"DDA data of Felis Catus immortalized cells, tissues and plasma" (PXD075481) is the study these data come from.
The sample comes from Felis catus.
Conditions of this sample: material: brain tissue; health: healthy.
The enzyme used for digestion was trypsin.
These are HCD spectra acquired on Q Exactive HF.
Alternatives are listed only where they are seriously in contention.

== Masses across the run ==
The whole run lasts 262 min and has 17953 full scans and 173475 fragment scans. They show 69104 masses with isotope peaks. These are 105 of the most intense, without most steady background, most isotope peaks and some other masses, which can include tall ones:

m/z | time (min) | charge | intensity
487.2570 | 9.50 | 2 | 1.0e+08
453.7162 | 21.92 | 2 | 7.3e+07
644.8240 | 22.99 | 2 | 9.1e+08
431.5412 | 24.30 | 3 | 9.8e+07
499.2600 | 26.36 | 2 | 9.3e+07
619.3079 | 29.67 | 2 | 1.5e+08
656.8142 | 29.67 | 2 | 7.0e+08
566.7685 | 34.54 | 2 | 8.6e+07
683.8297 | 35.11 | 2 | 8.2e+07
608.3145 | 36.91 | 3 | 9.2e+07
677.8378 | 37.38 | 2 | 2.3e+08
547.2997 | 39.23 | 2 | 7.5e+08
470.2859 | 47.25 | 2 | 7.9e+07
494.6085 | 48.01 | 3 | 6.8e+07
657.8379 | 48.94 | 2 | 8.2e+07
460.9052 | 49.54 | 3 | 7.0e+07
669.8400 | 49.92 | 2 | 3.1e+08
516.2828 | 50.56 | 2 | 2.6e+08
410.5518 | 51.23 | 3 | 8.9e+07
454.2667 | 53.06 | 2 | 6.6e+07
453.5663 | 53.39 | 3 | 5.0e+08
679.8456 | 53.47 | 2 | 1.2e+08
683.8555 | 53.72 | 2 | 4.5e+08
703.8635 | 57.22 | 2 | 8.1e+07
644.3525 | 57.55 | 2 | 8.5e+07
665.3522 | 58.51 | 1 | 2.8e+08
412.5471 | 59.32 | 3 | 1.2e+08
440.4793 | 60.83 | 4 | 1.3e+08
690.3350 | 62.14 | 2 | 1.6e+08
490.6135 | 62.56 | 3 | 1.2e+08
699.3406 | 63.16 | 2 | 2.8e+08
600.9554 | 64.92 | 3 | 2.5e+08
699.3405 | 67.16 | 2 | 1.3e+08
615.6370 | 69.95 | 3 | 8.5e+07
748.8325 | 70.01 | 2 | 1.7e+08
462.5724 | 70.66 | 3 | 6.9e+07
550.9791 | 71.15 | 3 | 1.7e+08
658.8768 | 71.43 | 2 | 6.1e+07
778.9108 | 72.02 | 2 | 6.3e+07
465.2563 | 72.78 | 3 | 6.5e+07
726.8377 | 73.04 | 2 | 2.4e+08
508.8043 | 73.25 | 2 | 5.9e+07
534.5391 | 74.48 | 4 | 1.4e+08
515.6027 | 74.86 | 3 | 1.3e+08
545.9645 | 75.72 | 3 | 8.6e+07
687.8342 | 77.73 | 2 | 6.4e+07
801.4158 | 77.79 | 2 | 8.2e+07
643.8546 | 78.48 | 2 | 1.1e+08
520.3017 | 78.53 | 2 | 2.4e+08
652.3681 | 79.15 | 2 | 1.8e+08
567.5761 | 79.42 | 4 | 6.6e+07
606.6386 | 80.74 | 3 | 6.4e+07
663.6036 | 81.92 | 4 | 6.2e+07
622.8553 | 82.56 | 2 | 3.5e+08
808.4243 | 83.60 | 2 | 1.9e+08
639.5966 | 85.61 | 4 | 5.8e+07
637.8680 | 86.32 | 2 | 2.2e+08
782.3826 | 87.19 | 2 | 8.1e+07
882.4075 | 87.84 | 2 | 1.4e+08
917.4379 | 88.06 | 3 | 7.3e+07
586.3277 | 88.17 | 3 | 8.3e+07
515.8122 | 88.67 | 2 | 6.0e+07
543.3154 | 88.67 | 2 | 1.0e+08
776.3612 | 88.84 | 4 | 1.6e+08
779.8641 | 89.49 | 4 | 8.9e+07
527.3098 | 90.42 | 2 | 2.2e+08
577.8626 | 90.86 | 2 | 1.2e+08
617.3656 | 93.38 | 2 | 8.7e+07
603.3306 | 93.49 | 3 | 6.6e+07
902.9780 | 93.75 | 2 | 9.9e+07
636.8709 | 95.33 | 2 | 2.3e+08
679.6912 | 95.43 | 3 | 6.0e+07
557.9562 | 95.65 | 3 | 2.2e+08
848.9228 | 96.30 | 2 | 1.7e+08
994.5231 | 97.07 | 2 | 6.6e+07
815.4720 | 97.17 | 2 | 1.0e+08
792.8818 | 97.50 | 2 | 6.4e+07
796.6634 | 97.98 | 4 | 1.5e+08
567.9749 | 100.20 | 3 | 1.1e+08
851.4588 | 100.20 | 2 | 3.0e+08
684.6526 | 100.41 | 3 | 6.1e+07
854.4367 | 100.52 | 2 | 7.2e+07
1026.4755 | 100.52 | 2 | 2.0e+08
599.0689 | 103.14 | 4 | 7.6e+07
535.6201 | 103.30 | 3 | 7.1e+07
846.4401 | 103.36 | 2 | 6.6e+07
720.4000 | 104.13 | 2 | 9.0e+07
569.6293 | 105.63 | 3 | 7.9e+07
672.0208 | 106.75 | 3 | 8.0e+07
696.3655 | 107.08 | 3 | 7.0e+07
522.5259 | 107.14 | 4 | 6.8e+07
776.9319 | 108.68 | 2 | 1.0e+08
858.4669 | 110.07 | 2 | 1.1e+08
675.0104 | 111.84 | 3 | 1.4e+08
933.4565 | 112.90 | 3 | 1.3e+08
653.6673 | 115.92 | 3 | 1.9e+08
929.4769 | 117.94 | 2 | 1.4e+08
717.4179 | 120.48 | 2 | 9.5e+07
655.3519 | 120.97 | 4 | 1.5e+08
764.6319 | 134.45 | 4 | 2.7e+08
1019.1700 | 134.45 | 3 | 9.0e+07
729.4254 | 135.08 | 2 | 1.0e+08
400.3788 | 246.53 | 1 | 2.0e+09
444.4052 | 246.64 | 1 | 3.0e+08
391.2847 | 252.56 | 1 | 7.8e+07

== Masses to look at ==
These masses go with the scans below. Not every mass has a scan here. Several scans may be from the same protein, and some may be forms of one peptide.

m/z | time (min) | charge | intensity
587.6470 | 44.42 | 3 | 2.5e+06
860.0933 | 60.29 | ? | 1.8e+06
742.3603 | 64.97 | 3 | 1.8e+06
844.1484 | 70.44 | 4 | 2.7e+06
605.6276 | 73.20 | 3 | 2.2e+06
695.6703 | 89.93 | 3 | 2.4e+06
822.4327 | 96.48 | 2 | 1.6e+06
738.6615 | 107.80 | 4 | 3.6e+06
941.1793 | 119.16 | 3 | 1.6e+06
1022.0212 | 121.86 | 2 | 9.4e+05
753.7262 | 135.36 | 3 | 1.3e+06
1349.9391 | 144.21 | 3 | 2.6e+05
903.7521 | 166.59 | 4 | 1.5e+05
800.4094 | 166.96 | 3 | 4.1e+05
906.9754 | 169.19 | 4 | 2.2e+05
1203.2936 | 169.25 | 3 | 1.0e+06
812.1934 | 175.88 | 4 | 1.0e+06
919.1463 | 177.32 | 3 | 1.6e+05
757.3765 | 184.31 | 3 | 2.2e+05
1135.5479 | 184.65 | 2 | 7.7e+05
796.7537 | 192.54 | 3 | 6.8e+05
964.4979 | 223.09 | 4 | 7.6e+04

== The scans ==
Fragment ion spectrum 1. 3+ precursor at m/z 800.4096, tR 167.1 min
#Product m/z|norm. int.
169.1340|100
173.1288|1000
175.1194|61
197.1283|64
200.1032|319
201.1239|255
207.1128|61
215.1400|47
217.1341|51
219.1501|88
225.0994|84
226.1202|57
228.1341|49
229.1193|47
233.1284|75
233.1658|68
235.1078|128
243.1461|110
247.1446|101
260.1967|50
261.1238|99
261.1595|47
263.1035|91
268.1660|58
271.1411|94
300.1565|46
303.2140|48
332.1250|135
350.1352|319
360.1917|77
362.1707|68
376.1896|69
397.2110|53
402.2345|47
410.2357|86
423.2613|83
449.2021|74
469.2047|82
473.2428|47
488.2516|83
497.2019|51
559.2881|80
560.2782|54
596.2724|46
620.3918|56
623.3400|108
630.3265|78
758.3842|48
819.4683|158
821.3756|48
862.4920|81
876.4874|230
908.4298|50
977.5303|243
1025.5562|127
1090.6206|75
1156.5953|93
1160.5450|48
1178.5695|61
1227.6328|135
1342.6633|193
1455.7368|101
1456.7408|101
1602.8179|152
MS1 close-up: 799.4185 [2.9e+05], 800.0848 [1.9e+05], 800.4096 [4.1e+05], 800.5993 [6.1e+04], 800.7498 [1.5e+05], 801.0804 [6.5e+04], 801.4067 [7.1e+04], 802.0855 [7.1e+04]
Proposed sequence: SIFSDFVFLDAMYNQGFIRK isolated at M+1 - 99%
Identified fragments:
| m/z | ion |
|---|---|
| 173.1288 | a2 |
| 350.1352 | int. FSD |
| 201.1239 | b2 |
| 1342.6633 | y11 |
| 1602.8179 | y13 |
| 1227.6328 | y10 |
| 332.1250 | int. FSD-H2O |
| 1025.5562 | y8 |
| 1456.7408 | y12 13C |
| 1455.7368 | y12 |
| 1156.5953 | y9 |
| 862.4920 | y7 |
| 449.2021 | int. SDFV |
| 376.1896 | int. FLD |
| 362.1707 | int. DFV |
| 620.3918 | y5 |
| 497.2019 | int. FSDF |
| 303.2140 | y2 |
| 300.1565 | int. LDA |

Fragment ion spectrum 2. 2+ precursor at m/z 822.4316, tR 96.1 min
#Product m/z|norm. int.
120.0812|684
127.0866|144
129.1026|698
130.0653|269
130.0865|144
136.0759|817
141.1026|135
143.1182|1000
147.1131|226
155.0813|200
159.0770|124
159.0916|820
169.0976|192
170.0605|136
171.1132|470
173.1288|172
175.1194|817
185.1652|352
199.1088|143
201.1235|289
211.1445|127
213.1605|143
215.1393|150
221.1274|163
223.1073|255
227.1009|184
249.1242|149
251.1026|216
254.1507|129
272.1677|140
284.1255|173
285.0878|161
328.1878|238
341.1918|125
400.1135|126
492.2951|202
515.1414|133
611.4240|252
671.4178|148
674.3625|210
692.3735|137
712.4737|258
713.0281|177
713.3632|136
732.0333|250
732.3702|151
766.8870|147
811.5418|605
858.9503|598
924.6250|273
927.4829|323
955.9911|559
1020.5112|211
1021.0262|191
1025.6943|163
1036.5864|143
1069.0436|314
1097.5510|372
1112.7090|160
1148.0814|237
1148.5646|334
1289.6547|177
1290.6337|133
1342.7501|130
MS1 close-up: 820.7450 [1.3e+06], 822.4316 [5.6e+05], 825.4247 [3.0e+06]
Proposed sequence: WDDDSTIVTPIILR - 99%
Identified fragments:
| m/z | ion |
|---|---|
| 159.0916 | Imm-W |
| 175.1194 | y1 |
| 811.5418 | y7 |
| 924.6250 | y8 |
| 712.4737 | y6 |
| 611.4240 | y5 |
| 1112.7090 | y10 |
| 1342.7501 | y12 |

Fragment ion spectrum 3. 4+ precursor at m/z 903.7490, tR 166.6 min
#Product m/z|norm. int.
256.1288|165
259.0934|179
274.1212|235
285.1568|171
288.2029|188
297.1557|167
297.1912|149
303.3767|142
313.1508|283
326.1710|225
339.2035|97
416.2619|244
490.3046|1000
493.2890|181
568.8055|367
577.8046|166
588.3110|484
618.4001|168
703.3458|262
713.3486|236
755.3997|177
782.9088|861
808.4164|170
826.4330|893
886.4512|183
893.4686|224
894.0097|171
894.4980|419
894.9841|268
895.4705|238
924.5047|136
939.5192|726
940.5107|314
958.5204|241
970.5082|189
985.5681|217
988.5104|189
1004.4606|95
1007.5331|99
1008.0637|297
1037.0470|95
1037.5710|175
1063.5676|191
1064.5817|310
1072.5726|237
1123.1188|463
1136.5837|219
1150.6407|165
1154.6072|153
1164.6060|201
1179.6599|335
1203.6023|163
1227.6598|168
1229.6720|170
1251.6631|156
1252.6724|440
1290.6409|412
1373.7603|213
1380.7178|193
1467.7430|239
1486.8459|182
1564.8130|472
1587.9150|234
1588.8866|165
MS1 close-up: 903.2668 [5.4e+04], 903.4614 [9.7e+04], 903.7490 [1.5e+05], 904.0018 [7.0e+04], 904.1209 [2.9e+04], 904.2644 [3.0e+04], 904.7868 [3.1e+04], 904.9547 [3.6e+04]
Proposed sequence: APAKTEDLIQSVLTEVEAQTIEELKQQKPFVK isolated at M+1 - 90%
Identified fragments:
| m/z | ion |
|---|---|
| 490.3046 | y4 |
| 826.4330 | b8 |
| 939.5192 | b9 |
| 1123.1188 | y19^2 |
| 568.8055 | b11-H2O^2 |
| 1179.6599 | y20^2 |
| 1008.0637 | y17^2 |
| 958.5204 | y16^2 |
| 713.3486 | b7 |
| 1587.9150 | y13 |
| 259.0934 | int. EE |
| 894.0097 | y15^2 |
| 808.4164 | b8-H2O |
| 618.4001 | y5 |
| 577.8046 | b11^2 |
| 1154.6072 | b11 |
| 297.1912 | int. PAK |

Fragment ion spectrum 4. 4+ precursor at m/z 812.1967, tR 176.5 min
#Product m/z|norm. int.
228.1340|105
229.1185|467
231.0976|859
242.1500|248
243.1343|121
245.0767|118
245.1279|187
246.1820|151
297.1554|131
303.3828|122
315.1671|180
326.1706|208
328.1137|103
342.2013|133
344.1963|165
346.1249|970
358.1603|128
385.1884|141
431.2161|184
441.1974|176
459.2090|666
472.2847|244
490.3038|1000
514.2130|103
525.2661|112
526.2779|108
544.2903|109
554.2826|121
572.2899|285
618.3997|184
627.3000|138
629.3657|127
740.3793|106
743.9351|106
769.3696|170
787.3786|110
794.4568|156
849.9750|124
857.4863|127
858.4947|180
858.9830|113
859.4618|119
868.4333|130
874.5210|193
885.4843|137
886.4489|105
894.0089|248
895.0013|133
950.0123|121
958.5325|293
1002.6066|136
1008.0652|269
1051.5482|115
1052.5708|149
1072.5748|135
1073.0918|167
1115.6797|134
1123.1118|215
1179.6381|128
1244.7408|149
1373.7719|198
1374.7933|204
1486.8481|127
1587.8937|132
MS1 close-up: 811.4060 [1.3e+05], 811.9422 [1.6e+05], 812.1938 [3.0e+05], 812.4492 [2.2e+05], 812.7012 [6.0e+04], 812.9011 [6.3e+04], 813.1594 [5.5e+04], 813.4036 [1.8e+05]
Proposed sequence: TEDLIQSVLTEVEAQTIEELKQQKPFVK isolated at M+2 - 99%
Identified fragments:
| m/z | ion |
|---|---|
| 490.3038 | y4 |
| 346.1249 | b3 |
| 231.0976 | b2 |
| 459.2090 | b4 |
| 229.1185 | int. DL |
| 958.5325 | y16^2 |
| 572.2899 | b5 |
| 1008.0652 | y17^2 |
| 242.1500 | int. IQ |
| 894.0089 | y15^2 |
| 1123.1118 | y19^2 |
| 1373.7719 | y11 |
| 874.5210 | y7 |
| 245.1279 | int. PF |
| 618.3997 | y5 |
| 431.2161 | a4 |
| 315.1671 | int. QSV |
| 858.4947 | y14^2 |
| 441.1974 | b4-H2O |
| 769.3696 | b7-H2O |
| 344.1963 | int. PFV |
| 794.4568 | y13^2 |
| 246.1820 | y2 |
| 1244.7408 | y10 |
| 885.4843 | y15-NH3^2 |
| 1002.6066 | y8 |
| 1072.5748 | y18^2 |
| 1115.6797 | y9 |
| 342.2013 | int. DLI |
| 1587.8937 | y13 |
| 297.1554 | int. QSV-H2O |
| 868.4333 | b8-H2O |
| 358.1603 | int. EDL |
| 1179.6381 | y20^2 |
| 1486.8481 | y12 |
| 857.4863 | y7-NH3 |
| 849.9750 | y14-NH3^2 |
| 243.1343 | int. IE |
| 950.0123 | y16-NH3^2 |
| 554.2826 | b5-H2O |
| 245.0767 | int. ED |
| 787.3786 | b7 |
| 743.9351 | y12^2 |
| 886.4489 | b8 |
| 328.1137 | b3-H2O |

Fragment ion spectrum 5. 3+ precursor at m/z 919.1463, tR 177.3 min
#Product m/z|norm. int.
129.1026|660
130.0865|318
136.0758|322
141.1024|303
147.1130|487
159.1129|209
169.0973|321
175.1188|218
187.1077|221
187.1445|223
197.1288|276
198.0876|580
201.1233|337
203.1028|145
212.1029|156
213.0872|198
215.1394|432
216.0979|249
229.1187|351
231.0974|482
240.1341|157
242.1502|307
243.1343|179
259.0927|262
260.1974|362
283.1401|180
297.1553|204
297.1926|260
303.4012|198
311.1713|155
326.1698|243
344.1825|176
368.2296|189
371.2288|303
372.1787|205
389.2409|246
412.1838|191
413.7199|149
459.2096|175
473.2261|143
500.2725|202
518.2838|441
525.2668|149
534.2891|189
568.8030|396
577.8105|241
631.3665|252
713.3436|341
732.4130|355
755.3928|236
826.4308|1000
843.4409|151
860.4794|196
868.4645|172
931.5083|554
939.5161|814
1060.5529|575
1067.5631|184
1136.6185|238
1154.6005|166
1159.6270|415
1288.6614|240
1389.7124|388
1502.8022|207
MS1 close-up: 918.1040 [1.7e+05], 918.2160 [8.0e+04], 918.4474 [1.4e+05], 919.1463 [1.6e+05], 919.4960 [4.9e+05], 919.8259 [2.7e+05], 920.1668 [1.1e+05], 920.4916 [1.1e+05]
Proposed sequence: APAKTEDLIQSVLTEVEAQTIEELK - 99%
Identified fragments:
| m/z | ion |
|---|---|
| 826.4308 | b8 |
| 939.5161 | b9 |
| 129.1026 | y1-H2O |
| 198.0876 | int. QS-H2O |
| 1060.5529 | y9 |
| 931.5083 | y8 |
| 147.1130 | y1 |
| 231.0974 | int. TE |
| 518.2838 | y4 |
| 215.1394 | int. LT |
| 1159.6270 | y10 |
| 568.8030 | b11-H2O^2 |
| 1389.7124 | y12 |
| 260.1974 | y2 |
| 732.4130 | y6 |
| 229.1187 | int. DL |
| 713.3436 | b7 |
| 201.1233 | int. DL-CO |
| 169.0973 | b2 |
| 130.0865 | y1-NH3 |
| 242.1502 | int. IQ |
| 371.2288 | y3-H2O |
| 141.1024 | a2 |
| 197.1288 | int. LT-H2O |
| 259.0927 | int. EE |
| 297.1926 | int. PAK |
| 631.3665 | y5 |
| 216.0979 | int. QS |
| 389.2409 | y3 |
| 326.1698 | int. LTE-H2O |
| 577.8105 | b11^2 |
| 1288.6614 | y11 |
| 187.1445 | int. LT-CO |
| 187.1077 | int. SV |
| 159.1129 | int. SV-CO |
| 1502.8022 | y13 |
| 372.1787 | int. IEE |
| 500.2725 | y4-H2O |
| 213.0872 | int. TE-H2O |
| 860.4794 | y7 |
| 368.2296 | b4 |
| 534.2891 | b10^2 |
| 1067.5631 | b10 |
| 243.1343 | int. IE |
| 344.1825 | int. LTE |
| 459.2096 | int. TEDL |
| 1154.6005 | b11 |
| 240.1341 | b3 |
| 843.4409 | y7-NH3 |
| 413.7199 | b8^2 |
| 203.1028 | int. TE-CO |
| 473.2261 | int. TIEE |

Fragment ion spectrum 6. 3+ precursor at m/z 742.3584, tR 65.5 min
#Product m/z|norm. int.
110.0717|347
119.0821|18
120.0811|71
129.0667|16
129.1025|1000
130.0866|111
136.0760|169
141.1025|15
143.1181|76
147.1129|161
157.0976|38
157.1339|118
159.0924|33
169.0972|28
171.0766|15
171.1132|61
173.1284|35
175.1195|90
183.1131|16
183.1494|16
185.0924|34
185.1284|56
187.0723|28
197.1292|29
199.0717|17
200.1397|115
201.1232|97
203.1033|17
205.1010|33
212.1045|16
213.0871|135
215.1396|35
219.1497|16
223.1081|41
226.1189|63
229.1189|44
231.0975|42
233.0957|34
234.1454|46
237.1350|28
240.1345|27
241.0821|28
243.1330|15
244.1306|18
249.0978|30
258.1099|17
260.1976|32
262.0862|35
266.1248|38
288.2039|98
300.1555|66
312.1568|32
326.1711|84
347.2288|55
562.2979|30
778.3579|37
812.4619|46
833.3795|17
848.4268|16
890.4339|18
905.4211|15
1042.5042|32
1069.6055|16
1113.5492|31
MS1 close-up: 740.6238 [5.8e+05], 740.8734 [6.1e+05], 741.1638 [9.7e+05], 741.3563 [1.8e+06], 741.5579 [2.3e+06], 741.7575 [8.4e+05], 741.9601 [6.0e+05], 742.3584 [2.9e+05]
Proposed sequence: AIDLEQPNC[Carbamidomethyl]AAGHSVC[Carbamidomethyl]VDLR - 90%
Identified fragments:
| m/z | ion |
|---|---|
| 110.0717 | Imm-H |
| 157.1339 | a2 |
| 288.2039 | y2 |
| 175.1195 | y1 |
| 300.1555 | b3 |
| 185.1284 | b2 |
| 266.1248 | int. AGH |
| 778.3579 | y14^2 |
| 1042.5042 | y9 |
| 1113.5492 | y10 |
| 833.3795 | y15-H2O^2 |
| 848.4268 | y7 |

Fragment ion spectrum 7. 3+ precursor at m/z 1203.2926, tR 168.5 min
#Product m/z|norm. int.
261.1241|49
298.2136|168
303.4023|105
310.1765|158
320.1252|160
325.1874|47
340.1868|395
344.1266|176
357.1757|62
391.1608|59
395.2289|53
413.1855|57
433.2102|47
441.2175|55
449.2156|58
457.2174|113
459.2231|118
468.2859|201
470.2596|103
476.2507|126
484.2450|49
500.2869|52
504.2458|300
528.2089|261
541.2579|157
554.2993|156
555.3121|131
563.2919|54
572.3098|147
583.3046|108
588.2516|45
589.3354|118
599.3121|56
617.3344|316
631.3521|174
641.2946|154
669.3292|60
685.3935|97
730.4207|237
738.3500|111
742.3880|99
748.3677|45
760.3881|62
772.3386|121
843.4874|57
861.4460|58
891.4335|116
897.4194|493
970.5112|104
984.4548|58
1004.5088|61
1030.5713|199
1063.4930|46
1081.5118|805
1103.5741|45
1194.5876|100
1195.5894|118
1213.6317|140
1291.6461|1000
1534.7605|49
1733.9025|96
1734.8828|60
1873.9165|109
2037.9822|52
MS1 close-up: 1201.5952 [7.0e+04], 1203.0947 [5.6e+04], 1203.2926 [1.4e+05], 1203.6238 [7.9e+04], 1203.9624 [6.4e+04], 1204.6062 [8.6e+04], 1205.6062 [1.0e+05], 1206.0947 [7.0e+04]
Proposed sequence: LIFGDALLMEPLEKYPLESGVPLPSPMDLMYK isolated at M+1 - 90%
Identified fragments:
| m/z | ion |
|---|---|
| 1291.6461 | y11 |
| 1081.5118 | y9 |
| 897.4194 | y7 |
| 340.1868 | int. EPL |
| 617.3344 | b6 |
| 730.4207 | b7 |
| 468.2859 | int. PLEK |
| 344.1266 | int. PMD |
| 298.2136 | int. ALL |
| 320.1252 | int. FGD |
| 310.1765 | y2 |
| 541.2579 | y9^2 |
| 554.2993 | y4 |
| 641.2946 | int. PSPMDL |
| 1195.5894 | y21-NH3^2 |
| 589.3354 | a6 |
| 1873.9165 | y17 |
| 1194.5876 | y10 |
| 1733.9025 | b15 |
| 357.1757 | int. GDAL |
| 669.3292 | y5 |
| 391.1608 | int. FGDA |
| 449.2156 | y7^2 |
| 984.4548 | y8 |
| 843.4874 | b8 |
| 413.1855 | int. PSPM |
| 599.3121 | b6-H2O |
| 441.2175 | y3 |
| 395.2289 | int. PLPS |
| 261.1241 | int. YP |
| 1534.7605 | y14 |
| 433.2102 | int. IFGD |
| 1063.4930 | y9-H2O |
| 1103.5741 | b10 |
| 588.2516 | int. PMDLM |

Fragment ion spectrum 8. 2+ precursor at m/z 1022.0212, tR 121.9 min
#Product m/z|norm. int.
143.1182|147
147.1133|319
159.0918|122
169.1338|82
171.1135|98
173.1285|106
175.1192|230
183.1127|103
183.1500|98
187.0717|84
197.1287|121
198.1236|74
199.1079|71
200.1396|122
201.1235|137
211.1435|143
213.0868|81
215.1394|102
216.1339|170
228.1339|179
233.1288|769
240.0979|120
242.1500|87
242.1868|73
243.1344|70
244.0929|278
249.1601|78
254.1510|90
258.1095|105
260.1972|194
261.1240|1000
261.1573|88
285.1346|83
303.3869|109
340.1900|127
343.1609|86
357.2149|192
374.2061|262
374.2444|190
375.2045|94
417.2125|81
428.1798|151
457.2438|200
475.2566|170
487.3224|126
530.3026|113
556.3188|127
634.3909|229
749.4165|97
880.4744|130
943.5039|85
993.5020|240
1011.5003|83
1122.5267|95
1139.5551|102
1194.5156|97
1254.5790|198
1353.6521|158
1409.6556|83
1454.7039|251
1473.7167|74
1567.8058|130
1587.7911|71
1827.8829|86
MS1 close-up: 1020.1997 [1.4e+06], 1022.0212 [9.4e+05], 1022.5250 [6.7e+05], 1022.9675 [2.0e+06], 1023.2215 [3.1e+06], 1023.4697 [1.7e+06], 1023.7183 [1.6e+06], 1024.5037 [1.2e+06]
Proposed sequence: SKPYLTVDQMMDFINLK - 99%
Identified fragments:
| m/z | ion |
|---|---|
| 147.1133 | y1 |
| 374.2061 | int. PYL |
| 1454.7039 | y12 |
| 993.5020 | y8-H2O |
| 634.3909 | y5 |
| 1254.5790 | y10 |
| 260.1972 | y2 |
| 357.2149 | y3-NH3 |
| 374.2444 | y3 |
| 475.2566 | int. PYLT |
| 216.1339 | b2 |
| 1353.6521 | y11 |
| 880.4744 | y7 |
| 1567.8058 | y13 |
| 487.3224 | y4 |
| 1139.5551 | y9 |
| 749.4165 | y6 |
| 1122.5267 | y9-NH3 |
| 375.2045 | int. FIN |
| 343.1609 | int. VDQ |
| 1827.8829 | y15 |
| 1011.5003 | y8 |
| 1409.6556 | b12 |
| 198.1236 | b2-H2O |
| 242.1868 | y2-H2O |
| 199.1079 | b2-NH3 |

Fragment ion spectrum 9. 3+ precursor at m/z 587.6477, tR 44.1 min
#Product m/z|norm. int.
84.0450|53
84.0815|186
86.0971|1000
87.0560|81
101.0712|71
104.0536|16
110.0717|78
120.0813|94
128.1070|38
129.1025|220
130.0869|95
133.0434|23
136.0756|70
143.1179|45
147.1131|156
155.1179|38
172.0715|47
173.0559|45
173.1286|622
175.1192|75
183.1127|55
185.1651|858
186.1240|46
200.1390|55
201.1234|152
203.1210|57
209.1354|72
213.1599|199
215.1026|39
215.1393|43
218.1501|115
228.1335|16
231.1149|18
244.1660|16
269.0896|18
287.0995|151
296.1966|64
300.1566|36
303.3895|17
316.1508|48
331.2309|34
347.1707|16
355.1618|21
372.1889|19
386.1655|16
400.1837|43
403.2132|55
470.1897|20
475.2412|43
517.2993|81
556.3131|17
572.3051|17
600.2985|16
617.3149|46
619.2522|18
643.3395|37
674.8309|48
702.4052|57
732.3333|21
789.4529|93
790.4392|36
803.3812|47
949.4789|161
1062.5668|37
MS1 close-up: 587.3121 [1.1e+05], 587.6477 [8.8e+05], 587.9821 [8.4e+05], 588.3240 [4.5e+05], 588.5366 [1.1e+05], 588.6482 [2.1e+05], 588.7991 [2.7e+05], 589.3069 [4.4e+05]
Proposed sequence: VITVDGNIC[Carbamidomethyl]SGKGELAK - 99%
Identified fragments:
| m/z | ion |
|---|---|
| 86.0971 | Imm-L/I |
| 185.1651 | a2 |
| 129.1025 | y1-H2O |
| 213.1599 | b2 |
| 84.0815 | Imm-K-NH3 |
| 949.4789 | y9 |
| 147.1131 | y1 |
| 201.1234 | y2-NH3 |
| 287.0995 | int. DGN |
| 218.1501 | y2 |
| 130.0869 | y1-NH3 |
| 789.4529 | y8 |
| 87.0560 | Imm-N |
| 517.2993 | y5 |
| 296.1966 | b3-H2O |
| 702.4052 | y7 |
| 200.1390 | y2-H2O |
| 84.0450 | Imm-E-H2O |
| 674.8309 | y13^2 |
| 316.1508 | int. TVD |
| 172.0715 | int. GN |
| 617.3149 | y12^2 |
| 186.1240 | int. GK |
| 173.0559 | int. DG |
| 475.2412 | y9^2 |
| 215.1393 | int. IT |
| 400.1837 | int. DGNI |
| 215.1026 | int. VD |
| 1062.5668 | y10 |
| 300.1566 | int. GEL |
| 331.2309 | y3 |
| 133.0434 | Imm-C(cam) |
| 372.1889 | int. GKGE |
| 386.1655 | int. VDGN |
| 228.1335 | int. NI |

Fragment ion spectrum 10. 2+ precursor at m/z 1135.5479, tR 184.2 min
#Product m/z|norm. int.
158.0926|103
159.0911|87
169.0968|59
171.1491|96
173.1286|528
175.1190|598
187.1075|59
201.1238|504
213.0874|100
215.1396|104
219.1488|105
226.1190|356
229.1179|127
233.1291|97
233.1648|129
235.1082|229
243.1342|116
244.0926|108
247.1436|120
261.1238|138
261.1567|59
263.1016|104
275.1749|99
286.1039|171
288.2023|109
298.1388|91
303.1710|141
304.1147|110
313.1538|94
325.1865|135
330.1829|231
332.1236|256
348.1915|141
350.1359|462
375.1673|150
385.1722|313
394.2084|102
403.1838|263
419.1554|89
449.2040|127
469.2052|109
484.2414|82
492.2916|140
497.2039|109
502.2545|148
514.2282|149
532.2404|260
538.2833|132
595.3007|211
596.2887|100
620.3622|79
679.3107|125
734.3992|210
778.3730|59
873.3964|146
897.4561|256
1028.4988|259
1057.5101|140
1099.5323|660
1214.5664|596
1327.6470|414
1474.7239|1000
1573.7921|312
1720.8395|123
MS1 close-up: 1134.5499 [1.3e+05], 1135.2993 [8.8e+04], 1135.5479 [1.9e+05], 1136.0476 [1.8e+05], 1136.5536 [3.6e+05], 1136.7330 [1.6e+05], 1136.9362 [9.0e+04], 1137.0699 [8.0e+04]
Proposed sequence: SIFSDFVFLDAMYNQGFIR - 99%
Identified fragments:
| m/z | ion |
|---|---|
| 1474.7239 | y12 |
| 1099.5323 | y9 |
| 175.1190 | y1 |
| 1214.5664 | y10 |
| 173.1286 | a2 |
| 201.1238 | b2 |
| 350.1359 | int. FSD |
| 1327.6470 | y11 |
| 1573.7921 | y13 |
| 532.2404 | b5-H2O |
| 1028.4988 | y8 |
| 897.4561 | y7 |
| 332.1236 | int. FSD-H2O |
| 330.1829 | b3-H2O |
| 235.1082 | int. FS |
| 734.3992 | y6 |
| 348.1915 | b3 |
| 492.2916 | y4 |
| 229.1179 | int. LD |
| 449.2040 | int. SDFV |
| 679.3107 | b6-H2O |
| 1720.8395 | y14 |
| 247.1436 | int. FV |
| 497.2039 | int. FSDF |
| 288.2023 | y2 |
| 219.1488 | int. FV-CO |
| 263.1016 | int. DF |
| 158.0926 | y1-NH3 |
| 620.3622 | y5 |
| 778.3730 | b7-H2O |

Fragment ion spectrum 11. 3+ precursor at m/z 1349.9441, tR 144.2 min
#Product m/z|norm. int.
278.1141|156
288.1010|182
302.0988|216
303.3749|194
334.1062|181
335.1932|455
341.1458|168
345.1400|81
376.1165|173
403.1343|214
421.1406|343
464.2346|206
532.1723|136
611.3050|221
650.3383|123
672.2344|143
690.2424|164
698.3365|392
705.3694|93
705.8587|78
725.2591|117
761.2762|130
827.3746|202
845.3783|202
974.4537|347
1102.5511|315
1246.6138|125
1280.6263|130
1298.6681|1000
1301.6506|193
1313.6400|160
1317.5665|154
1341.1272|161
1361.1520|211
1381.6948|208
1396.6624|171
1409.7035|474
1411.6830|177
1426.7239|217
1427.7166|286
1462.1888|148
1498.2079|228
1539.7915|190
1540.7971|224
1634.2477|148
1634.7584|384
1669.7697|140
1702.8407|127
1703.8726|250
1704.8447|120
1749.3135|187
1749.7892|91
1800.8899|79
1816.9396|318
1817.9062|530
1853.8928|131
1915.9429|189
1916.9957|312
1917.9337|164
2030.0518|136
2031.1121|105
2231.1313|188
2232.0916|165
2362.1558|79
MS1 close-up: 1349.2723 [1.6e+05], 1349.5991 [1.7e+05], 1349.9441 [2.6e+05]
Proposed sequence: SSMDEGTAGSEAMATEEMSNLVNYIQ[Deamidated]PVKFESFETSK isolated at M+2 - 45%; or SSMDEGTAGSEAMATEEMSNLVN[Deamidated]YIQPVKFESFETSK isolated at M+2 - 45%
Identified fragments, taking the likeliest candidate:
| m/z | ion |
|---|---|
| 1298.6681 | y11 |
| 1817.9062 | y15 |
| 1409.7035 | y12-H2O |
| 335.1932 | y3 |
| 698.3365 | y6 |
| 1634.7584 | y29^2 13C |
| 974.4537 | y8 |
| 421.1406 | b4 |
| 1102.5511 | y9 |
| 1916.9957 | y16 |
| 1427.7166 | y12 |
| 1703.8726 | y14 |
| 1540.7971 | y13 |
| 611.3050 | y5 |
| 302.0988 | int. DEG |
| 403.1343 | b4-H2O |
| 1361.1520 | y23^2 |
| 464.2346 | y4 |
| 827.3746 | y7 |
| 2231.1313 | y19 |
| 288.1010 | b3-H2O |
| 334.1062 | int. SMD |
| 376.1165 | int. MDE |
| 1396.6624 | y24^2 |
| 690.2424 | b7-H2O |
| 278.1141 | a3 |
| 1634.2477 | y29^2 |
| 1462.1888 | y25^2 |
| 1669.7697 | y30^2 |
| 532.1723 | b5-H2O |
| 2030.0518 | y17 |
| 761.2762 | b8-H2O |
| 345.1400 | int. AGSE |
| 1800.8899 | y15-NH3 |
| 2362.1558 | y20 |

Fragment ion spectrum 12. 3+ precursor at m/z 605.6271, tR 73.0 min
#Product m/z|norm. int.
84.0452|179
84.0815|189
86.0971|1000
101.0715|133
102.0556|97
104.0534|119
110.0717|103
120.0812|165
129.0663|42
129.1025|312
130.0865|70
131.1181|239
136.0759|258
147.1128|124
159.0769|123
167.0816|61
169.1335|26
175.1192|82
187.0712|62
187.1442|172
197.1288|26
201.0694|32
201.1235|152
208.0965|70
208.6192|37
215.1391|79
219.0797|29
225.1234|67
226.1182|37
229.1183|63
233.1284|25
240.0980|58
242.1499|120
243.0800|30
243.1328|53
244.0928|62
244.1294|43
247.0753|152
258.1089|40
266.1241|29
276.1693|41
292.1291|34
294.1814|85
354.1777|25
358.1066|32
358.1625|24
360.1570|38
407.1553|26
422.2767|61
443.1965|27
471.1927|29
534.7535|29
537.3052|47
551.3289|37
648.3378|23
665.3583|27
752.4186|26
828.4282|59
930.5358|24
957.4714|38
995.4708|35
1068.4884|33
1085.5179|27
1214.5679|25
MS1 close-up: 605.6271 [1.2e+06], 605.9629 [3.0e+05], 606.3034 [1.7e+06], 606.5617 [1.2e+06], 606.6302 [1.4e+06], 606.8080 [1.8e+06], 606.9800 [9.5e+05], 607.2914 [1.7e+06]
Proposed sequence: LQMDLEQEYQDKFK - 99%
Identified fragments:
| m/z | ion |
|---|---|
| 86.0971 | Imm-L/I |
| 129.1025 | y1-H2O |
| 136.0759 | Imm-Y |
| 84.0815 | Imm-K-NH3 |
| 84.0452 | Imm-E-H2O |
| 120.0812 | Imm-F |
| 247.0753 | int. MD |
| 201.1235 | int. DL-CO |
| 101.0715 | Imm-Q |
| 147.1128 | y1 |
| 242.1499 | b2 |
| 104.0534 | Imm-M |
| 102.0556 | Imm-E |
| 294.1814 | y2 |
| 215.1391 | int. LE-CO |
| 130.0865 | y1-NH3 |
| 225.1234 | b2-NH3 |
| 229.1183 | int. DL |
| 244.0928 | int. QD |
| 422.2767 | y3 |
| 828.4282 | y6 |
| 240.0980 | int. EQ-H2O |
| 243.1328 | int. LE |
| 537.3052 | y4 |
| 244.1294 | int. DK |
| 276.1693 | y2-H2O |
| 258.1089 | int. EQ |
| 957.4714 | y7 |
| 360.1570 | int. MDL |
| 292.1291 | int. YQ |
| 1068.4884 | y8-NH3 |
| 534.7535 | y8-NH3^2 |
| 471.1927 | b4-NH3 |
| 219.0797 | int. MD-CO |
| 665.3583 | y5 |
| 1085.5179 | y8 |
| 407.1553 | int. YQD |
| 1214.5679 | y9 |
| 358.1625 | int. DLE |
| 648.3378 | y5-NH3 |

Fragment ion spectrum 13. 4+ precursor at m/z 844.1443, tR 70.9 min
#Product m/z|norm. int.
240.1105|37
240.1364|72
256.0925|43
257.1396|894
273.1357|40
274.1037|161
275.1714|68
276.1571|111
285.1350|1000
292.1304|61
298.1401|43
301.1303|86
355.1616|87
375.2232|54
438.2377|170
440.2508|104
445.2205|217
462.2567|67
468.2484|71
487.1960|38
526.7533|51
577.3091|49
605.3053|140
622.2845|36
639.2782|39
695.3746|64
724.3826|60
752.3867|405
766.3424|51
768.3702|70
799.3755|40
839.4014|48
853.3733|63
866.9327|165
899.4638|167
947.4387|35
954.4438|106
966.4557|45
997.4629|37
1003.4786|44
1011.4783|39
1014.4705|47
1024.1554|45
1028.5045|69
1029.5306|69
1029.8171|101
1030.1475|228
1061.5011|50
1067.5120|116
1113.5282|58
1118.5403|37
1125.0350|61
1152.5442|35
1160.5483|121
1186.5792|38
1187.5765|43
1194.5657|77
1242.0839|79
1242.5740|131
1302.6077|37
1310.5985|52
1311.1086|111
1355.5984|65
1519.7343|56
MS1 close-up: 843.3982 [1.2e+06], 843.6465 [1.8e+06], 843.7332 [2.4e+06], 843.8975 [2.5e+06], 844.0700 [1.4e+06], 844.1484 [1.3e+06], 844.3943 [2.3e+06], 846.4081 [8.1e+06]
Proposed sequence: HFPEAGIHYADGATGDGRPLDVELSGSC[Carbamidomethyl]SVEK isolated at M+2 - 99%
Identified fragments:
| m/z | ion |
|---|---|
| 285.1350 | b2 |
| 257.1396 | a2 |
| 752.3867 | b7 |
| 1030.1475 | y30^3 13C |
| 445.2205 | b8^2 |
| 866.9327 | y16^2 |
| 274.1037 | int. TGD |
| 605.3053 | int. PEAGIH |
| 1160.5483 | y23^2 |
| 1067.5120 | y21^2 |
| 1311.1086 | y25^2 13C |
| 276.1571 | y2 |
| 954.4438 | y28^3 |
| 1029.8171 | y30^3 |
| 355.1616 | y6^2 |
| 301.1303 | int. HY |
| 1242.0839 | y24^2 |
| 1194.5657 | y11 |
| 468.2484 | int. PEAGI |
| 462.2567 | y4 |
| 853.3733 | y8 |
| 1125.0350 | y22^2 |
| 724.3826 | a7 |
| 1519.7343 | y14 |
| 375.2232 | y3 |
| 1310.5985 | y25^2 |
| 526.7533 | b9^2 |
| 766.3424 | y7 |
| 839.4014 | precursor-NH3^4 |
| 966.4557 | y9 |
| 1003.4786 | y19^2 |
| 256.0925 | int. TGD-H2O |
| 298.1401 | int. PEA |
| 273.1357 | int. HY-CO |
| 639.2782 | b6 |
| 487.1960 | int. HYAD |
| 997.4629 | y29^3 |
| 622.2845 | y5 |

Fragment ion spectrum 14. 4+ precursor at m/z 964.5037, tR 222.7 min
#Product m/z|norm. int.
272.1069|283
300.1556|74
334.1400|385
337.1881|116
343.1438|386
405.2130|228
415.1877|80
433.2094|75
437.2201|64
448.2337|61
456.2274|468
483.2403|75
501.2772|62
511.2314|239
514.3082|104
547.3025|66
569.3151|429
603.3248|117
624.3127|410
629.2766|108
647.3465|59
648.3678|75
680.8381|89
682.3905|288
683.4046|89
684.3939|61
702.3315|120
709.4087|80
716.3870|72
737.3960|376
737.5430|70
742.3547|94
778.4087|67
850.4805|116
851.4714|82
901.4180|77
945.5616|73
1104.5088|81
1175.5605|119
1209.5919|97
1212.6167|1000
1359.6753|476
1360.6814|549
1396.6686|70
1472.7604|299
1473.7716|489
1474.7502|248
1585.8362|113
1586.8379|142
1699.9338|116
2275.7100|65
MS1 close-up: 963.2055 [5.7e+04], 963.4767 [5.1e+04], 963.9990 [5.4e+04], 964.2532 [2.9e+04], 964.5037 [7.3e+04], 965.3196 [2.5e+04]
Proposed sequence: none found

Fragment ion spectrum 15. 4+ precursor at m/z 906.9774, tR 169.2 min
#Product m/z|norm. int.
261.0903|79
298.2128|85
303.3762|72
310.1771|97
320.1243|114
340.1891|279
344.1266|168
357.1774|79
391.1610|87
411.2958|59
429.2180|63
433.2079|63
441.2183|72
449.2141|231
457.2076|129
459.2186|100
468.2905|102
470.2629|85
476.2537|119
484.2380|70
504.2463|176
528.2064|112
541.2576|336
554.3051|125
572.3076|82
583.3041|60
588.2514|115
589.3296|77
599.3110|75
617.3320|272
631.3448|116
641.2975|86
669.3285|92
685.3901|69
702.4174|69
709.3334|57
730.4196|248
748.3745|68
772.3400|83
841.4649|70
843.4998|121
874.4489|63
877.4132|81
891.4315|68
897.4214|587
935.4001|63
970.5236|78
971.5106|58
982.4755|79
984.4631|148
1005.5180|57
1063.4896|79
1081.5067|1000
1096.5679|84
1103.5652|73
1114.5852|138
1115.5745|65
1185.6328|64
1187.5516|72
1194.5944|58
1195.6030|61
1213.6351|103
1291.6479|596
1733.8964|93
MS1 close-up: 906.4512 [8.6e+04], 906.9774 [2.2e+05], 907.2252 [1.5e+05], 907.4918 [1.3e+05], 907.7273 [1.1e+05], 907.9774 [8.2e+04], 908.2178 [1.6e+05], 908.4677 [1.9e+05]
Proposed sequence: LIFGDALLM[Oxidation]EPLEKYPLESGVPLPSPMDLMYK isolated at M+2 - 80%; or something else - 20%
Identified fragments:
| m/z | ion |
|---|---|
| 1081.5067 | y9 |
| 1291.6479 | y11 |
| 897.4214 | y7 |
| 541.2576 | y9^2 |
| 340.1891 | int. EPL |
| 617.3320 | b6 |
| 730.4196 | b7 |
| 449.2141 | y7^2 |
| 344.1266 | int. PMD |
| 984.4631 | y8 |
| 554.3051 | y4 |
| 843.4998 | b8 |
| 631.3448 | int. PLEKY |
| 588.2514 | int. PMDLM |
| 320.1243 | int. FGD |
| 310.1771 | y2 |
| 669.3285 | y5 |
| 391.1610 | int. FGDA |
| 641.2975 | int. PSPMDL |
| 298.2128 | int. ALL |
| 357.1774 | int. GDAL |
| 1063.4896 | y9-H2O |
| 441.2183 | y3 |
| 484.2380 | int. PLESG |
| 702.4174 | a7 |
| 433.2079 | int. IFGD |
| 1195.6030 | y21-NH3^2 |
| 1194.5944 | y10 |

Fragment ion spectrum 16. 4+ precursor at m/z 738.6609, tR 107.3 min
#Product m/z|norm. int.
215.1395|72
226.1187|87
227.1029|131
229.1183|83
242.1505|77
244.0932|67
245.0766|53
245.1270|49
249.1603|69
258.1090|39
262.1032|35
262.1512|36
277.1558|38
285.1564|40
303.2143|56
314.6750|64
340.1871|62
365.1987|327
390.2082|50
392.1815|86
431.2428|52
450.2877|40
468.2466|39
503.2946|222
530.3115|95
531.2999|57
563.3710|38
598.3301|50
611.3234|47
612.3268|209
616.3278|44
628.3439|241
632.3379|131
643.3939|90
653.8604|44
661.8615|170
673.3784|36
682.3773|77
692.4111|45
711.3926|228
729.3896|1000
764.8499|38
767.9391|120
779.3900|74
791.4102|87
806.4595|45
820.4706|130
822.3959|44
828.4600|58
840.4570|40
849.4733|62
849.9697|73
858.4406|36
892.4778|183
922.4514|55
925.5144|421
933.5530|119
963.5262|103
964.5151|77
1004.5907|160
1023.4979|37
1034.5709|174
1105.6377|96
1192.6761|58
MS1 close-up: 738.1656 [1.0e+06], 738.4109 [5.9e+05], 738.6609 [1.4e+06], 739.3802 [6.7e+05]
Proposed sequence: KVTASEYLPPHVVIYIDVPVPEIQSR isolated at M+2 - 99%
Identified fragments:
| m/z | ion |
|---|---|
| 729.3896 | y6 |
| 925.5144 | y8 |
| 365.1987 | y6^2 |
| 711.3926 | b13^2 |
| 503.2946 | y4 |
| 612.3268 | b11^2 |
| 892.4778 | b8 |
| 661.8615 | b12^2 |
| 632.3379 | y5 |
| 227.1029 | int. PE |
| 767.9391 | b14^2 |
| 963.5262 | b17^2 |
| 530.3115 | int. PPHVV |
| 643.3939 | int. PPHVVI |
| 392.1815 | int. YID |
| 229.1183 | int. ID |
| 242.1505 | int. IQ |
| 779.3900 | b7 |
| 849.9697 | b15^2 13C |
| 249.1603 | int. YL-CO |
| 340.1871 | int. PEI |
| 849.4733 | b15^2 |
| 828.4600 | y7 |
| 431.2428 | int. PPHV |
| 390.2082 | y3 |
| 245.1270 | y2-NH3 |
| 616.3278 | b6 |
| 840.4570 | b15-H2O^2 |
| 468.2466 | int. PEIQ |
| 277.1558 | int. YL |
| 262.1512 | y2 |

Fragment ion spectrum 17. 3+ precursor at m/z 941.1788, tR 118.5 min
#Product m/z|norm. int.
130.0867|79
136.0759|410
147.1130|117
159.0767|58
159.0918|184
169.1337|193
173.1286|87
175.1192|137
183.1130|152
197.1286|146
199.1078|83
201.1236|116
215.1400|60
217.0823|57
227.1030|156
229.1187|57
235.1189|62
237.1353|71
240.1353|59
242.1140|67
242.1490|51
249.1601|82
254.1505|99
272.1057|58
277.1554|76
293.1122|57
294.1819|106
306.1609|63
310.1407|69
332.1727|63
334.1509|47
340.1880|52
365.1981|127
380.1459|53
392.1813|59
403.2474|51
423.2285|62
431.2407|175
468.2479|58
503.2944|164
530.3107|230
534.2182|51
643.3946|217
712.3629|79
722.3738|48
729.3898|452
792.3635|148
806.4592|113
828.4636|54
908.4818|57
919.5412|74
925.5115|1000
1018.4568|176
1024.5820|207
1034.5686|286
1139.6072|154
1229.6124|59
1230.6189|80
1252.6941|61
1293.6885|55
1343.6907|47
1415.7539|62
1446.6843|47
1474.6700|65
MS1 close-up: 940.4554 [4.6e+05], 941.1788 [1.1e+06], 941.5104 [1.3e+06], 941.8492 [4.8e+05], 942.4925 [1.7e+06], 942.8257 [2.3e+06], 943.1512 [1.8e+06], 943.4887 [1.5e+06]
Proposed sequence: VTASEYLPPHVVIYIDVPVPEIQSR - 90%
Identified fragments:
| m/z | ion |
|---|---|
| 925.5115 | y8 |
| 729.3898 | y6 |
| 136.0759 | Imm-Y |
| 530.3107 | int. PPHVV |
| 643.3946 | int. PPHVVI |
| 1024.5820 | y9 |
| 169.1337 | int. VP-CO |
| 431.2407 | int. PPHV |
| 503.2944 | y4 |
| 227.1030 | int. PE |
| 1139.6072 | y10 |
| 183.1130 | b2-H2O |
| 197.1286 | int. VP |
| 175.1192 | y1 |
| 365.1981 | y6^2 |
| 201.1236 | b2 |
| 294.1819 | int. PVP |
| 254.1505 | b3-H2O |
| 173.1286 | a2 |
| 199.1078 | int. PE-CO |
| 249.1601 | int. YL-CO |
| 712.3629 | y6-NH3 |
| 277.1554 | int. YL |
| 237.1353 | int. HV |
| 332.1727 | int. PPH |
| 235.1189 | int. PH |
| 1415.7539 | y12 |
| 1252.6941 | y11 |
| 392.1813 | int. YID |
| 468.2479 | int. PEIQ |
| 159.0767 | int. AS |
| 293.1122 | int. EY |
| 217.0823 | int. SE |
| 229.1187 | int. ID |
| 908.4818 | y8-NH3 |
| 1293.6885 | b12 |
| 828.4636 | y7 |
| 380.1459 | int. SEY |
| 340.1880 | int. PEI |
| 242.1490 | int. IQ |

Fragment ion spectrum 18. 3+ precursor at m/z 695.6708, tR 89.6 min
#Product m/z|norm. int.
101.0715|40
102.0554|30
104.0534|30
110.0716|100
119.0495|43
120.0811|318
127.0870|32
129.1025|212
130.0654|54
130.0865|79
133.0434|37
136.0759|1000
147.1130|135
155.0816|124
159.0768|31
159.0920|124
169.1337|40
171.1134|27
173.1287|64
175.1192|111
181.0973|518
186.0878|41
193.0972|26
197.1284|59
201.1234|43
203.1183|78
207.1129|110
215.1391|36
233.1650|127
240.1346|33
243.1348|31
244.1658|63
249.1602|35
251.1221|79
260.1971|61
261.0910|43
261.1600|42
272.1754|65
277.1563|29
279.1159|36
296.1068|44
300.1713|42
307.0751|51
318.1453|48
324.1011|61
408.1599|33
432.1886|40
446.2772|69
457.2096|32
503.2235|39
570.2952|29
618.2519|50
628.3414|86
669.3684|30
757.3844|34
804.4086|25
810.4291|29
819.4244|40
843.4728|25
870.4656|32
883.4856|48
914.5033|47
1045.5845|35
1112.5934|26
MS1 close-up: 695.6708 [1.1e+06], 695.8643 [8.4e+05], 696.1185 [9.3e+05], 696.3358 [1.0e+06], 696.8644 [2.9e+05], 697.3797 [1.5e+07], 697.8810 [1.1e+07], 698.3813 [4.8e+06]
Proposed sequence: YC[Carbamidomethyl]PGYNADVGDKWIWLK - 90%
Identified fragments:
| m/z | ion |
|---|---|
| 136.0759 | Imm-Y |
| 129.1025 | y1-H2O |
| 147.1130 | y1 |
| 159.0920 | Imm-W |
| 130.0865 | y1-NH3 |
| 446.2772 | y3 |
| 324.1011 | b2 |
| 260.1971 | y2 |
| 618.2519 | int. PGYNAD |
| 318.1453 | int. PGY |
| 296.1068 | a2 |
| 432.1886 | int. PGYN |
| 503.2235 | int. PGYNA |
| 133.0434 | Imm-C(cam) |
| 1045.5845 | y8 |
| 804.4086 | y13^2 |
Further peaks fit a co-eluting peptide: FMELLEPLNER (2+, m/z 695.86): y1 175.1192, b2 279.1159, b3 408.1599, y5 628.3414, y6 757.3844, y7 870.4656, y9 1112.5934

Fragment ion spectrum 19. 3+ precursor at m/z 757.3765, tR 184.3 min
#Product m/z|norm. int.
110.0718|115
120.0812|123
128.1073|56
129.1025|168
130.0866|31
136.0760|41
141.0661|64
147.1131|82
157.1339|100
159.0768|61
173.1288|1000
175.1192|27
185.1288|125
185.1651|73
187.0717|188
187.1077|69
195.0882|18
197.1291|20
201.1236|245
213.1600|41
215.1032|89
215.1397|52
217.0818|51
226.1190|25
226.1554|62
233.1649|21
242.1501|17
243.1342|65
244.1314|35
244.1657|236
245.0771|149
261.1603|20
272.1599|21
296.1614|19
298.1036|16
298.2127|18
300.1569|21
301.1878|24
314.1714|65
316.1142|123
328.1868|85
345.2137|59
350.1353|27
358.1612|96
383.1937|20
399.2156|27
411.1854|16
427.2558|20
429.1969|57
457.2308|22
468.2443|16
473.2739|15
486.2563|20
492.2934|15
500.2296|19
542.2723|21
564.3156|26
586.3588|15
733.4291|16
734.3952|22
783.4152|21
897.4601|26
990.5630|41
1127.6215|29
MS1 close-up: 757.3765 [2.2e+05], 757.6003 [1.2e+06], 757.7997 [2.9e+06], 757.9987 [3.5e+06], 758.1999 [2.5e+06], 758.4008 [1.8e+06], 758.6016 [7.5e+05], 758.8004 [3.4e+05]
The same neutral mass as scan 10, at another charge and at about the same time. Shared peaks include scan 10's b2, y1, y4, y6 and y7.
Proposed sequence: SIFSDFVFLDAMYNQGFIR - 70%; or something else - 30%
Identified fragments:
| m/z | ion |
|---|---|
| 173.1288 | a2 |
| 201.1236 | b2 |
| 120.0812 | Imm-F |
| 136.0760 | Imm-Y |
| 350.1353 | int. FSD |
| 175.1192 | y1 |
| 897.4601 | y7 |
| 734.3952 | y6 |
| 300.1569 | int. LDA |
| 492.2934 | y4 |
Further peaks fit a co-eluting peptide: SLADELALVDVLEDKLKGEMMDLQHGSLFLQTPK (5+, m/z 757.60): y1 147.1131, y2 244.1657, b3 272.1599, y3 345.2137, y4 473.2739, y5 586.3588, y6 733.4291, y9 990.5630, y10 1127.6215

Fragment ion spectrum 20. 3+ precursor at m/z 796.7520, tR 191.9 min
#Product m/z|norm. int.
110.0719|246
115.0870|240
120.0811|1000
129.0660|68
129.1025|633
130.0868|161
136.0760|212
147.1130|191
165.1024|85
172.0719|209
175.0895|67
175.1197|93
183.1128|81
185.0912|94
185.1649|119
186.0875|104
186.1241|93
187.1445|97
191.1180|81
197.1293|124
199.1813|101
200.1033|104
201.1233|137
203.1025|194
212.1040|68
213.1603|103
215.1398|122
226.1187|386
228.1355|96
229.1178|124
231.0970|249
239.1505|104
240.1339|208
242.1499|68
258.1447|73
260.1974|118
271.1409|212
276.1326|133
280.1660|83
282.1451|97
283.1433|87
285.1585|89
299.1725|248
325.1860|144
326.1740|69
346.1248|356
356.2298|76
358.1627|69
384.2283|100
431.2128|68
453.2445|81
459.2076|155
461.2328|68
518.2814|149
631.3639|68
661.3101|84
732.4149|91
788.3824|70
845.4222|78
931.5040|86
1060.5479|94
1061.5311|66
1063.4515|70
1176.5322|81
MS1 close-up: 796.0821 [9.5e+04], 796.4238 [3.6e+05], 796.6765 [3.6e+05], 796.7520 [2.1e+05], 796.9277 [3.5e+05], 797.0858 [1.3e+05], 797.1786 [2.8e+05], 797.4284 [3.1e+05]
Compared with scan 5, the neutral mass is about 367.18 Da lighter. Recurring here: that scan's y1, y2, y4, y5, y6, y8 and y9.
Proposed sequence: TEDLIQSVLTEVEAQTIEELK - 99%
Identified fragments:
| m/z | ion |
|---|---|
| 129.1025 | y1-H2O |
| 346.1248 | b3 |
| 231.0970 | b2 |
| 203.1025 | a2 |
| 147.1130 | y1 |
| 130.0868 | y1-NH3 |
| 459.2076 | b4 |
| 518.2814 | y4 |
| 260.1974 | y2 |
| 1060.5479 | y9 |
| 732.4149 | y6 |
| 931.5040 | y8 |
| 358.1627 | int. EDL |
| 431.2128 | a4 |
| 631.3639 | y5 |

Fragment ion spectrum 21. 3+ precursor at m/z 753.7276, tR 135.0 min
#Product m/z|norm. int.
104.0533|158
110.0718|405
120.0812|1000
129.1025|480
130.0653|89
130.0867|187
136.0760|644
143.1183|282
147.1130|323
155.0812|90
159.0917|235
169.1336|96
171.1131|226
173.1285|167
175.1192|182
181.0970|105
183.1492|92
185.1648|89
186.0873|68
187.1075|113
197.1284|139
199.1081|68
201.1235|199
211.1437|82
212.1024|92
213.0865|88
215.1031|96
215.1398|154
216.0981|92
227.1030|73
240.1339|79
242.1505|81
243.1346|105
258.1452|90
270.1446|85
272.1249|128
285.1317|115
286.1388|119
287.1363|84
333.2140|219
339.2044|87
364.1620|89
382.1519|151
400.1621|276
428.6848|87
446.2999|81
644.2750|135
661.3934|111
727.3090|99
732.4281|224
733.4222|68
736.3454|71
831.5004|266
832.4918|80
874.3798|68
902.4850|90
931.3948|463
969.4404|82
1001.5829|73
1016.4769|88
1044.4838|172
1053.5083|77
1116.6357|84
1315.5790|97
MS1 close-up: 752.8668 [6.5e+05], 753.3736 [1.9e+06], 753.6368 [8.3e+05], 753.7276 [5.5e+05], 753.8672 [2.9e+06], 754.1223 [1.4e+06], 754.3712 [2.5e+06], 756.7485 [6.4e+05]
Proposed sequence: HFDPFTEGIVDGIVANTLSVK - 99%
Identified fragments:
| m/z | ion |
|---|---|
| 120.0812 | Imm-F |
| 129.1025 | y1-H2O |
| 931.3948 | b8 |
| 110.0718 | Imm-H |
| 147.1130 | y1 |
| 143.1183 | int. GI-CO |
| 400.1621 | b3 |
| 831.5004 | y8 |
| 171.1131 | int. GI |
| 732.4281 | y7 |
| 333.2140 | y3 |
| 201.1235 | int. LS |
| 130.0867 | y1-NH3 |
| 1044.4838 | b9 |
| 173.1285 | int. LS-CO |
| 215.1398 | y4-NH3^2 |
| 382.1519 | b3-H2O |
| 644.2750 | b5 |
| 272.1249 | int. VDG |
| 286.1388 | int. DGI |
| 285.1317 | b2 |
| 187.1075 | int. SV |
| 661.3934 | y6 |
| 727.3090 | b6-H2O |
| 1315.5790 | b12 |
| 215.1031 | int. VD |
| 216.0981 | int. NT |
| 364.1620 | b6-H2O^2 |
| 213.0865 | int. DP |
| 428.6848 | b7-H2O^2 |
| 287.1363 | int. ANT |
| 1116.6357 | y11 |
| 446.2999 | y4 |
| 1001.5829 | y10 |
| 186.0873 | int. AN |
| 874.3798 | b7 |

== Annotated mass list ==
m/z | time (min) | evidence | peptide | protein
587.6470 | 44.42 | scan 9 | VITVDGNIC[Carbamidomethyl]SGKGELAK | NDUFA10
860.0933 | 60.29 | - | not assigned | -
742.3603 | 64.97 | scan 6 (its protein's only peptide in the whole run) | AIDLEQPNC[Carbamidomethyl]AAGHSVC[Carbamidomethyl]VDLR | ITGA7 (rests on one peptide)
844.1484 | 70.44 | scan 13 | HFPEAGIHYADGATGDGRPLDVELSGSC[Carbamidomethyl]SVEK isolated at M+2 | NDUFA10
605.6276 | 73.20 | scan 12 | LQMDLEQEYQDKFK | PLCB1
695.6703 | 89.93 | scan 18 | YC[Carbamidomethyl]PGYNADVGDKWIWLK | NDUFA10
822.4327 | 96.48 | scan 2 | WDDDSTIVTPIILR | PLCB1
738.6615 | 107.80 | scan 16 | KVTASEYLPPHVVIYIDVPVPEIQSR isolated at M+2 | NDUFA10
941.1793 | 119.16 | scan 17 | VTASEYLPPHVVIYIDVPVPEIQSR | NDUFA10
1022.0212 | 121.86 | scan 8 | SKPYLTVDQMMDFINLK | PLCB1
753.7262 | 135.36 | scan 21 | HFDPFTEGIVDGIVANTLSVK | PLCB1
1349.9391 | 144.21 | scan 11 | SSMDEGTAGSEAMATEEMSNLVNYIQ[Deamidated]PVKFESFETSK isolated at M+2 (uncertain) | PLCB1
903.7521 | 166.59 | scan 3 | APAKTEDLIQSVLTEVEAQTIEELKQQKPFVK isolated at M+1 | PLCB1
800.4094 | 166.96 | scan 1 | SIFSDFVFLDAMYNQGFIRK isolated at M+1 | NDUFA10
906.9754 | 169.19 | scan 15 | LIFGDALLM[Oxidation]EPLEKYPLESGVPLPSPMDLMYK isolated at M+2 (uncertain) | PLCB1, if the peptide is right
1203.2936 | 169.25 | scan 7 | LIFGDALLMEPLEKYPLESGVPLPSPMDLMYK isolated at M+1 | PLCB1
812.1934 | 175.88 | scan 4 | TEDLIQSVLTEVEAQTIEELKQQKPFVK isolated at M+2 | PLCB1
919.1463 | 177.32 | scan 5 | APAKTEDLIQSVLTEVEAQTIEELK | PLCB1
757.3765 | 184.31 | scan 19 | SIFSDFVFLDAMYNQGFIR (uncertain) | NDUFA10, if the peptide is right
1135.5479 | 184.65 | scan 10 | SIFSDFVFLDAMYNQGFIR | NDUFA10
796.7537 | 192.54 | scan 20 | TEDLIQSVLTEVEAQTIEELK | PLCB1
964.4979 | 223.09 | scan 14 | not assigned | -

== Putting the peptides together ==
- Scans 1, 9, 10, 13, 16, 17 and 18: 7 peptides of NADH dehydrogenase [ubiquinone] 1 alpha subcomplex subunit 10, mitochondrial (NDUFA10, A0ABI7X5N5). These scans cover residues 59-75, 85-116, 162-181, 192-217 and 439-455 of its 455 residues. Scan 19 may belong here too.
- Scans 2, 3, 4, 5, 7, 8, 11, 12, 20 and 21: 10 peptides of 1-phosphatidylinositol 4,5-bisphosphate phosphodiesterase (PLCB1, A0ABI7X739). These scans cover residues 31-44, 236-252, 430-461, 523-559, 661-681, 890-921 and 1142-1155 of its 1216 residues. Scan 15 may belong here too.